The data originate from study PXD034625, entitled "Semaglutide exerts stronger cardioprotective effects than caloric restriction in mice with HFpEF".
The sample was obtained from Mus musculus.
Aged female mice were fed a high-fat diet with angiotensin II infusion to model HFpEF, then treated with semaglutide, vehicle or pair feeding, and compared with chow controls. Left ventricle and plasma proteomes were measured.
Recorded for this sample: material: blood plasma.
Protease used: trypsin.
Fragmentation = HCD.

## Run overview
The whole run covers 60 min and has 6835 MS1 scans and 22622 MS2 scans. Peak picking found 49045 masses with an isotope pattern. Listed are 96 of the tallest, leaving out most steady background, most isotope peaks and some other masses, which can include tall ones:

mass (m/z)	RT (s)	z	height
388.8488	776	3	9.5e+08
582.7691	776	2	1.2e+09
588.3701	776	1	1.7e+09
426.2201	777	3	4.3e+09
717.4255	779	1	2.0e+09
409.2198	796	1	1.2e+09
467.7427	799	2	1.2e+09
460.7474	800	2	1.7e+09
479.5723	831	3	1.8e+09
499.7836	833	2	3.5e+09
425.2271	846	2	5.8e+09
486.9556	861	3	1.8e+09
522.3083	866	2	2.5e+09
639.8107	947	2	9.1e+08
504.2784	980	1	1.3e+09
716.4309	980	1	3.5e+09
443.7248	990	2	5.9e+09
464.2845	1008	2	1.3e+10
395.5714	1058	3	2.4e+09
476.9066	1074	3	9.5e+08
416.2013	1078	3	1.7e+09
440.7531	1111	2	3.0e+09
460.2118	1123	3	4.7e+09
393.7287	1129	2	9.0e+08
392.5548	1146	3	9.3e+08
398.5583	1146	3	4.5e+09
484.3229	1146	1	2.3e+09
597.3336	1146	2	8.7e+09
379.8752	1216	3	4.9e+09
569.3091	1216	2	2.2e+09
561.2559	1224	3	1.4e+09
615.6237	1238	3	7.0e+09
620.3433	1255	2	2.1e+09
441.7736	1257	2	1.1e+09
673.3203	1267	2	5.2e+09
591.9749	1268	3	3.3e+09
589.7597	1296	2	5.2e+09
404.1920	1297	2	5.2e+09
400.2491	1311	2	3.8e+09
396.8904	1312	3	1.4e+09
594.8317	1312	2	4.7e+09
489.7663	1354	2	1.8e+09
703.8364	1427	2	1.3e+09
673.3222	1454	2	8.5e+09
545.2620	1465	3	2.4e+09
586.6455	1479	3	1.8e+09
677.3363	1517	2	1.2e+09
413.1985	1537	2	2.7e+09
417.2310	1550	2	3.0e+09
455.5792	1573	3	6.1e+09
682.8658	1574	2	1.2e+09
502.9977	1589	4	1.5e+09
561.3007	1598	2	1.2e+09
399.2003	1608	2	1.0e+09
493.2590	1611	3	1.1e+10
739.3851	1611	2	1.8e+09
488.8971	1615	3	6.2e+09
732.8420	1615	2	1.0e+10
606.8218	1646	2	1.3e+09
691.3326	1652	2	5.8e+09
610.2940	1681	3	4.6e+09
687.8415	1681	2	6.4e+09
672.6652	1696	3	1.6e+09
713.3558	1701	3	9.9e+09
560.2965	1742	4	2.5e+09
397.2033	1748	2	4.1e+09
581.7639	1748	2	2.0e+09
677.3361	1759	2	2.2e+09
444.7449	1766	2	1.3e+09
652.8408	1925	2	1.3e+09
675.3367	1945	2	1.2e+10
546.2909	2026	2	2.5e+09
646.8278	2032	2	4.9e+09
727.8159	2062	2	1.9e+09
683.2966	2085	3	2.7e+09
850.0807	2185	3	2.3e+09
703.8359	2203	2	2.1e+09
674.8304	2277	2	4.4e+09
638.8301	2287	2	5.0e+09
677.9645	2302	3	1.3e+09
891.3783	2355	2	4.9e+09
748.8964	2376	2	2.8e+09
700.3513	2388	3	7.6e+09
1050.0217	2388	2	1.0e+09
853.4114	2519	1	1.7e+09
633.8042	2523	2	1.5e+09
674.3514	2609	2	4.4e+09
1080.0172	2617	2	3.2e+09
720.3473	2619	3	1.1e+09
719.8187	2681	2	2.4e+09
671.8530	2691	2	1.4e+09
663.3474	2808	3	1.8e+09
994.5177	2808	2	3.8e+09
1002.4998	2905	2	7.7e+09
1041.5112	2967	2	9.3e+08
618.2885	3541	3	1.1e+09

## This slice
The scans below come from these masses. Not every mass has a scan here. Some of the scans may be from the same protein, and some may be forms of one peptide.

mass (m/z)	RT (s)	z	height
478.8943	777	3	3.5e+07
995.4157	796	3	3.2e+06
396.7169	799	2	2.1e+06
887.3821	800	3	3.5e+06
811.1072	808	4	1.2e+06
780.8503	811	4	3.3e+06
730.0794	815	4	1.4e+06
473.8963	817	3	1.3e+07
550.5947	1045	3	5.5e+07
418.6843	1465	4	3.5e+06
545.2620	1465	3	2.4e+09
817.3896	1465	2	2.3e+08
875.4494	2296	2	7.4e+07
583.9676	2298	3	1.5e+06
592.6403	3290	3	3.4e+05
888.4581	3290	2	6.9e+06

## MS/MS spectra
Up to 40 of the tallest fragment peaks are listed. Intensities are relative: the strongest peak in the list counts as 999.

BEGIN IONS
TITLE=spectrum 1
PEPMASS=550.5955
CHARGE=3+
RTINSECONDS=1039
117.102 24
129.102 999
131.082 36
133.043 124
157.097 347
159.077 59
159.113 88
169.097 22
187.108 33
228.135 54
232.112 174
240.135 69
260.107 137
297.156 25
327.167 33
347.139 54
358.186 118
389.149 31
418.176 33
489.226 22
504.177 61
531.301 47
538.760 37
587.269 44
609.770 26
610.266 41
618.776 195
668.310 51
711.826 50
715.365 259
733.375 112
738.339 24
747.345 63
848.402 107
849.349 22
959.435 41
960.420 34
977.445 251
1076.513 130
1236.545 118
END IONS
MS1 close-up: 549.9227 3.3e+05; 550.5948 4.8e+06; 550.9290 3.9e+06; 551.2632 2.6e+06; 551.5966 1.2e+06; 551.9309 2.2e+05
Ions assigned: 531.301 -> y_4 | 733.375 -> y_5 +W(+15.99) | 848.402 -> y_6 +D | 977.445 -> y_7 +E | 489.226 -> y_7^2+ | 1076.513 -> y_8 +V | 538.760 -> y_8^2+ | 1236.545 -> y_9 +C(+57.02) | 618.776 -> y_9^2+ | 668.310 -> y_10^2+ +V | 711.826 -> y_11^2+ +S | 747.345 -> y_12^2+ +A | 157.097 -> b_2 +GV | 228.135 -> b_3 +A | 959.435 -> y_7-18 | 960.420 -> y_7-17 | 609.770 -> y_9-18^2+ | 610.266 -> y_9-17^2+ | 738.339 -> y_12-18^2+ | 297.156 -> b_4-18 | 129.102 -> a_2 | 131.082 -> internal AS-28 | 159.077 -> internal AS | 159.113 -> internal SV-28 | 169.097 -> internal SV-18 | 187.108 -> internal SV | 232.112 -> internal VC(+57.02)-28 | 260.107 -> internal VC(+57.02) | 347.139 -> internal SVC(+57.02) | 389.149 -> internal C(+57.02)VE | 418.176 -> internal ASVC(+57.02) | 504.177 -> internal C(+57.02)VED | 587.269 -> internal W(+15.99)NNR | 133.043 -> imm(C(cam))
Proposed peptide: GVASVC(+57.02)VEDW(+15.99)NNRK, probability 90%

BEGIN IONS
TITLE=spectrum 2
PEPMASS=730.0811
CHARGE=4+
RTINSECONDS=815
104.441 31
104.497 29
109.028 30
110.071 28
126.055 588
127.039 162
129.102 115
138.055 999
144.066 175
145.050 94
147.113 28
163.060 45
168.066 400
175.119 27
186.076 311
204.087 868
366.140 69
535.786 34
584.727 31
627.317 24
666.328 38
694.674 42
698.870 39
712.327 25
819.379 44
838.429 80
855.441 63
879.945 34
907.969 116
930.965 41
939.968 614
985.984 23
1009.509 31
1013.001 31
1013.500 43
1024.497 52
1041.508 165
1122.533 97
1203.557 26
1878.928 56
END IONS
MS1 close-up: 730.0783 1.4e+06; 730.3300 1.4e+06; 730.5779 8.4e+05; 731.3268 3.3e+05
Ions assigned: nothing assigned
Proposed peptide: not identified

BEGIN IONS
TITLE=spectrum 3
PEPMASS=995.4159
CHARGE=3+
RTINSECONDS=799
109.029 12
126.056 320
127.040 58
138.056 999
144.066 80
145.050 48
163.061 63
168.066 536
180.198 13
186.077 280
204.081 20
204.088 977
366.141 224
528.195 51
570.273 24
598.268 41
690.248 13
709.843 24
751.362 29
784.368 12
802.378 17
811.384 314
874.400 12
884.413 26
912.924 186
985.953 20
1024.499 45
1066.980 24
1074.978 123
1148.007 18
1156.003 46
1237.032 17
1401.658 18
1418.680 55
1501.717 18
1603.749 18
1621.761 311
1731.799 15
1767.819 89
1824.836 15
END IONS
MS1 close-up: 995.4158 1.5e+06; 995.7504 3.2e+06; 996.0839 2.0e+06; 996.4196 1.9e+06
Ions assigned: nothing assigned
Proposed peptide: no peptide assigned

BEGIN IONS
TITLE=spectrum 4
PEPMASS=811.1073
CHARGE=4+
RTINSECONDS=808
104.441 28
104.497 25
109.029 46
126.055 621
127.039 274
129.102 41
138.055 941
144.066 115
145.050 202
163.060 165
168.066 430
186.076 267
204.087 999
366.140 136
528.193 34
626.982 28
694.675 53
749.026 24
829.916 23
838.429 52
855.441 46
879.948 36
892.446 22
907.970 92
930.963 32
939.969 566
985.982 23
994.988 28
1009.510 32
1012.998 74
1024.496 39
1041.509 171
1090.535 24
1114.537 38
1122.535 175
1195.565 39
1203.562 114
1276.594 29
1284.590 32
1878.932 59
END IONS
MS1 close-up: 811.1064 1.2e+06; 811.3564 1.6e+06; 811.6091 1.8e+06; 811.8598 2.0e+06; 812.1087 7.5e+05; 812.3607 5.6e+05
Ions assigned: nothing assigned
Proposed peptide: unidentified

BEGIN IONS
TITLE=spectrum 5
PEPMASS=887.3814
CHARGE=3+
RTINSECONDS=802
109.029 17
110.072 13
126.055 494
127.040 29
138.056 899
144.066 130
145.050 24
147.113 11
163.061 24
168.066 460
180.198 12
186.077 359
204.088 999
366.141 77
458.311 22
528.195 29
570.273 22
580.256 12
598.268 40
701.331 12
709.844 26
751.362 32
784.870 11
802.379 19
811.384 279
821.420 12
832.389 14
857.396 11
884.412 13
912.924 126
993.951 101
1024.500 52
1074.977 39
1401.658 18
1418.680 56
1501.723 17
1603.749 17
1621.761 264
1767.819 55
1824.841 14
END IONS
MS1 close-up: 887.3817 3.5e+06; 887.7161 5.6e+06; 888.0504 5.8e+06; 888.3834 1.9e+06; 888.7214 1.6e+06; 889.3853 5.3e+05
Ions assigned: nothing assigned
Proposed peptide: unidentified

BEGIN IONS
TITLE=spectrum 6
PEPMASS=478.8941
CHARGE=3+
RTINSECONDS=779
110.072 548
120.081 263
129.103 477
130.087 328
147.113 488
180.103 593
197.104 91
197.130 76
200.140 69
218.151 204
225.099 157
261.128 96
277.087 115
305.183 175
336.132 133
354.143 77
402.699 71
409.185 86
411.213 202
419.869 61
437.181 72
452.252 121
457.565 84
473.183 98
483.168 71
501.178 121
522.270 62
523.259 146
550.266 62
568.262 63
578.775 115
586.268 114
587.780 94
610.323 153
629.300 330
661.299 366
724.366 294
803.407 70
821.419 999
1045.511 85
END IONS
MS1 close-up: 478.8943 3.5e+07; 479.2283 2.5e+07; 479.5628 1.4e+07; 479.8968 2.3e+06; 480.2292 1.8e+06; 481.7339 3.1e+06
Ions assigned: 147.113 -> y_1 +K | 218.151 -> y_2 +A | 305.183 -> y_3 +S | 452.252 -> y_4 +F | 610.323 -> y_6 +GT | 724.366 -> y_7 +N | 821.419 -> y_8 +P | 411.213 -> y_8^2+ | 1045.511 -> y_10 +SH | 523.259 -> y_10^2+ | 587.780 -> y_11^2+ +E | 661.299 -> y_12^2+ +M(+15.99) | 261.128 -> b_2 +IM(+15.99) | 129.103 -> y_1-18 | 130.087 -> y_1-17 | 200.140 -> y_2-18 | 803.407 -> y_8-18 | 402.699 -> y_8-17^2+ | 578.775 -> y_11-18^2+ | 629.300 -> y_12-64^2+ | 197.130 -> b_2-64 | 550.266 -> b_5-64 | 457.565 -> prec-64^3+ | 197.104 -> internal SH-28 | 225.099 -> internal SH | 277.087 -> internal M(+15.99)E | 336.132 -> internal ESH-18 | 354.143 -> internal ESH | 501.178 -> internal M(+15.99)ESH | 110.072 -> imm(H) | 120.081 -> imm(F)
Proposed peptide: IM(+15.99)ESHPNGTFSAK, probability 99%

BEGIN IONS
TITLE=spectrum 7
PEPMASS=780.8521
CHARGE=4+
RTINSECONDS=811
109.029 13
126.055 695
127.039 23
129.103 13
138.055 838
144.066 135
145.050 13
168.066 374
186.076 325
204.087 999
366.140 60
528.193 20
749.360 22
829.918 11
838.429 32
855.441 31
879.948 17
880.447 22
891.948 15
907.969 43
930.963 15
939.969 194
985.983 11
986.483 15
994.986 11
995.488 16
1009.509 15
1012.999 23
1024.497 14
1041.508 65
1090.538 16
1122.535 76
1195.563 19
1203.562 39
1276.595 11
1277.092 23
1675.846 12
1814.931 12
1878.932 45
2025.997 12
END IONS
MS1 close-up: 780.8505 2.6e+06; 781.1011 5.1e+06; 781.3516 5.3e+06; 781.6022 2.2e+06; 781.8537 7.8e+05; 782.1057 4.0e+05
Ions assigned: nothing assigned
Proposed peptide: unidentified

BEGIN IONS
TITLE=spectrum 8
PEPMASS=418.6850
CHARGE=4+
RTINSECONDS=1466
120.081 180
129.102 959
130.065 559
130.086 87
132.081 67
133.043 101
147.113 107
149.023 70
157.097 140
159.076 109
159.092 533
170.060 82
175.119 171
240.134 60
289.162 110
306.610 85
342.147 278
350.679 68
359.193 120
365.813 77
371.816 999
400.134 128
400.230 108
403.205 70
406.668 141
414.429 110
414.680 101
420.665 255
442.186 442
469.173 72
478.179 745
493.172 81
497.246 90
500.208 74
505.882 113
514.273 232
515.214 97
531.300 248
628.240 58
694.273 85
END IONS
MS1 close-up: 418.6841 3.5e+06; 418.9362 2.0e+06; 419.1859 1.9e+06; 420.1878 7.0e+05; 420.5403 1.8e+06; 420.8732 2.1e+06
Ions assigned: 147.113 -> y_1 +K | 531.300 -> y_4 +NNR | 359.193 -> y_5^2+ +W | 505.882 -> y_12^3+ | 157.097 -> b_2 +GV | 130.086 -> y_1-17 | 400.230 -> y_3-17 | 514.273 -> y_4-17 | 350.679 -> y_5-17^2+ | 129.102 -> a_2 | 414.429 -> prec-17^4+ | 133.043 -> imm(C(cam)) | 159.092 -> imm(W) | 414.680 -> prec-17^4+ M+1
Proposed peptide: GVASVC(+57.02)VEDWNNRK plus a calcium ion in place of two protons (+37.947 Da), site not determined, probability 40%

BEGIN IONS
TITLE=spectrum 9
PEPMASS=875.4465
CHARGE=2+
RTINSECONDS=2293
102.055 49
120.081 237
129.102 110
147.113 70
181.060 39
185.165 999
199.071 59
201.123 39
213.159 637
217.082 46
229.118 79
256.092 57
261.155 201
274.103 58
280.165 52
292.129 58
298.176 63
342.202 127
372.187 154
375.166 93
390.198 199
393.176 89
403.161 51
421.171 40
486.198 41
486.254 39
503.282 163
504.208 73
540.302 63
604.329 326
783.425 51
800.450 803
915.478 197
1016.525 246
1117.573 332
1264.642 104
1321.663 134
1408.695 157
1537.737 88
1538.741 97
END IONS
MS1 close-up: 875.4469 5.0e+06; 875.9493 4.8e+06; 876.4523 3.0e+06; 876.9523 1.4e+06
Ions assigned: 147.113 -> y_1 +K | 261.155 -> y_2 +N | 390.198 -> y_3 +E | 503.282 -> y_4 +I | 604.329 -> y_5 +T | 800.450 -> y_7 +PV | 915.478 -> y_8 +D | 1016.525 -> y_9 +T | 1117.573 -> y_10 +T | 1264.642 -> y_11 +F | 1321.663 -> y_12 +G | 1408.695 -> y_13 +S | 1537.737 -> y_14 +E | 213.159 -> b_2 +LV | 342.202 -> b_3 +E | 486.254 -> b_5 +SG | 129.102 -> y_1-18 | 372.187 -> y_3-18 | 783.425 -> y_7-17 | 185.165 -> a_2 | 199.071 -> internal ES-18 | 201.123 -> internal VT | 217.082 -> internal ES | 229.118 -> internal VE | 256.092 -> internal ESG-18 | 274.103 -> internal ESG | 280.165 -> internal PVT-18 | 292.129 -> internal SGF | 298.176 -> internal PVT | 393.176 -> internal SGFT | 421.171 -> internal ESGF | 540.302 -> internal PVTIE | 102.055 -> imm(E) | 120.081 -> imm(F) | 1538.741 -> y_14 M+1
Proposed peptide: LVESGFTTDPVTIENK, probability 99%

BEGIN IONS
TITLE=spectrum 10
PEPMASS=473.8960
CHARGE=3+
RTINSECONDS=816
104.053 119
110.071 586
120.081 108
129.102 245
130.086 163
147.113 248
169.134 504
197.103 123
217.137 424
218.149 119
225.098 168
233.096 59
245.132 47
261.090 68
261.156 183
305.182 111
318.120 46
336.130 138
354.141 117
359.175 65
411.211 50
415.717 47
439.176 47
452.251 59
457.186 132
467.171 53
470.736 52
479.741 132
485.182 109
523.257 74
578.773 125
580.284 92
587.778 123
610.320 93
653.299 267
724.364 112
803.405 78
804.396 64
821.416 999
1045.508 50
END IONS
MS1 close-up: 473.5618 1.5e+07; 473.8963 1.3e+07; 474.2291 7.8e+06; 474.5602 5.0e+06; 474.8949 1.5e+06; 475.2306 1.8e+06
Ions assigned: 147.113 -> y_1 +K | 218.149 -> y_2 +A | 305.182 -> y_3 +S | 452.251 -> y_4 +F | 610.320 -> y_6 +GT | 724.364 -> y_7 +N | 821.416 -> y_8 +P | 411.211 -> y_8^2+ | 479.741 -> y_9^2+ +H | 1045.508 -> y_10 +S | 523.257 -> y_10^2+ | 587.778 -> y_11^2+ +E | 653.299 -> y_12^2+ +M | 245.132 -> b_2 +IM | 129.102 -> y_1-18 | 130.086 -> y_1-17 | 803.405 -> y_8-18 | 804.396 -> y_8-17 | 470.736 -> y_9-18^2+ | 578.773 -> y_11-18^2+ | 217.137 -> a_2 | 197.103 -> internal SH-28 | 225.098 -> internal SH | 233.096 -> internal ME-28 | 261.090 -> internal ME | 336.130 -> internal ESH-18 | 354.141 -> internal ESH | 485.182 -> internal MESH | 104.053 -> imm(M) | 110.071 -> imm(H) | 120.081 -> imm(F)
Proposed peptide: IMESHPNGTFSAK as its M+1 isotope, probability 99%

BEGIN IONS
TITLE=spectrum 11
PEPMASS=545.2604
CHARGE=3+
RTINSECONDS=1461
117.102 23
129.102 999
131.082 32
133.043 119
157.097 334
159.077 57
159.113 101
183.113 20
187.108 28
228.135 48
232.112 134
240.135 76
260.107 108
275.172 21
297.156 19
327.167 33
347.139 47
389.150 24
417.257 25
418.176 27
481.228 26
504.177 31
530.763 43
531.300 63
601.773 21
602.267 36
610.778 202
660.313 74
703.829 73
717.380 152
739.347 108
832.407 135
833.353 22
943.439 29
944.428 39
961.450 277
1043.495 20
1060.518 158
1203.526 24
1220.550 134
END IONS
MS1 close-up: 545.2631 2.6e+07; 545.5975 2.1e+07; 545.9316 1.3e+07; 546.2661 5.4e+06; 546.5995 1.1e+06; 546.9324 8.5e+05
Against scan 1, this peptide measures about 16.01 Da lighter. The peaks in common include that scan's b_2, b_3 and y_4. Moved by the same mass, divided by the ion's charge: that scan's y_5 to 717.380, y_6 to 832.407, y_7 to 961.450, y_7^2+ to 481.228, y_8 to 1060.518.
Ions assigned: 417.257 -> y_3 +NRK | 531.300 -> y_4 +N | 717.380 -> y_5 +W | 832.407 -> y_6 +D | 961.450 -> y_7 +E | 481.228 -> y_7^2+ | 1060.518 -> y_8 +V | 530.763 -> y_8^2+ | 1220.550 -> y_9 +C(+57.02) | 610.778 -> y_9^2+ | 660.313 -> y_10^2+ +V | 703.829 -> y_11^2+ +S | 739.347 -> y_12^2+ +A | 157.097 -> b_2 +GV | 228.135 -> b_3 +A | 943.439 -> y_7-18 | 944.428 -> y_7-17 | 1043.495 -> y_8-17 | 1203.526 -> y_9-17 | 601.773 -> y_9-18^2+ | 602.267 -> y_9-17^2+ | 297.156 -> b_4-18 | 129.102 -> a_2 | 131.082 -> internal AS-28 | 159.077 -> internal AS | 159.113 -> internal SV-28 | 187.108 -> internal SV | 232.112 -> internal VC(+57.02)-28 | 260.107 -> internal VC(+57.02) | 347.139 -> internal SVC(+57.02) | 389.150 -> internal C(+57.02)VE | 418.176 -> internal ASVC(+57.02) | 504.177 -> internal C(+57.02)VED | 133.043 -> imm(C(cam))
Proposed peptide: GVASVC(+57.02)VEDWNNRK, probability 90%

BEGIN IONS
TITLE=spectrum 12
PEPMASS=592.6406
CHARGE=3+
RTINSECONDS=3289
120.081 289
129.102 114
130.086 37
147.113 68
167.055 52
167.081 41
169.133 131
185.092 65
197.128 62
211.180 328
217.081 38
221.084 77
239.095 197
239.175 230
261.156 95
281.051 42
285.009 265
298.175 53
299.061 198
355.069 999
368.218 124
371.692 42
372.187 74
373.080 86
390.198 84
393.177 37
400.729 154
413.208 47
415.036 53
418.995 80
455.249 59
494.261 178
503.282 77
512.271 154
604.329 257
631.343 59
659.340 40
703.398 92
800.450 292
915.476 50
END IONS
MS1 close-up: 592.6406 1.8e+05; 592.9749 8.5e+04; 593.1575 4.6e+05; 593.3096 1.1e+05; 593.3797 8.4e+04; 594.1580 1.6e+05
Against scan 9, this peptide measures about 26.02 Da heavier. Recurring here: scan 9's y_1, y_2, y_3, y_4, y_5, y_7 and y_8. Shifted by that mass: that scan's b_2 to 239.175, b_3 to 368.218, b_5 to 512.271.
Ions assigned: 147.113 -> y_1 +K | 261.156 -> y_2 +N | 390.198 -> y_3 +E | 503.282 -> y_4 +I | 604.329 -> y_5 +T | 703.398 -> y_6 +V | 800.450 -> y_7 +P | 400.729 -> y_7^2+ | 915.476 -> y_8 +D | 239.175 -> b_2 +(+26.02)-LV | 368.218 -> b_3 +E | 455.249 -> b_4 +S | 512.271 -> b_5 +G | 659.340 -> b_6 +F | 129.102 -> y_1-18 | 130.086 -> y_1-17 | 372.187 -> y_3-18 | 494.261 -> b_5-18 | 211.180 -> a_2 | 631.343 -> a_6 | 169.133 -> internal PV-28 | 197.128 -> internal PV | 217.081 -> internal ES | 298.175 -> internal PVT | 393.177 -> internal SGFT | 120.081 -> imm(F)
Proposed peptide: (+26.02)-LVESGFTTDPVTIENK, probability 90%

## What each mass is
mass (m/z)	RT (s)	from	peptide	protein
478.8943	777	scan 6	IM(+15.99)ESHPNGTFSAK	Ighm
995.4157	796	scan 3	no label	-
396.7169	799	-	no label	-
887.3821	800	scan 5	no label	-
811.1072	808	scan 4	no label	-
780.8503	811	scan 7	no label	-
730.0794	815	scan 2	no label	-
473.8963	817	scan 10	IMESHPNGTFSAK as its M+1 isotope	Ighm
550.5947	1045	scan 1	GVASVC(+57.02)VEDW(+15.99)NNRK	Ighm
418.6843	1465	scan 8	GVASVC(+57.02)VEDWNNRK plus a calcium ion in place of two protons (+37.947 Da), site not determined (only a guess)	Ighm, if the peptide is right
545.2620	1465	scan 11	GVASVC(+57.02)VEDWNNRK	Ighm
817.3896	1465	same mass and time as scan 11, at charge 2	GVASVC(+57.02)VEDWNNRK	Ighm
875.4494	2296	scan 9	LVESGFTTDPVTIENK	Ighm
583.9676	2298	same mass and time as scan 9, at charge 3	LVESGFTTDPVTIENK	Ighm
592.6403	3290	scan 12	(+26.02)-LVESGFTTDPVTIENK	Ighm
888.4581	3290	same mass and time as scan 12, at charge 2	(+26.02)-LVESGFTTDPVTIENK	Ighm

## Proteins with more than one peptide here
- Scans 1, 6, 9, 10, 11 and 12: 3 peptides of Immunoglobulin heavy constant mu (Ighm, P01872). These scans cover residues 155-170 and 274-300 of its 454 residues. Scan 8 may belong here too.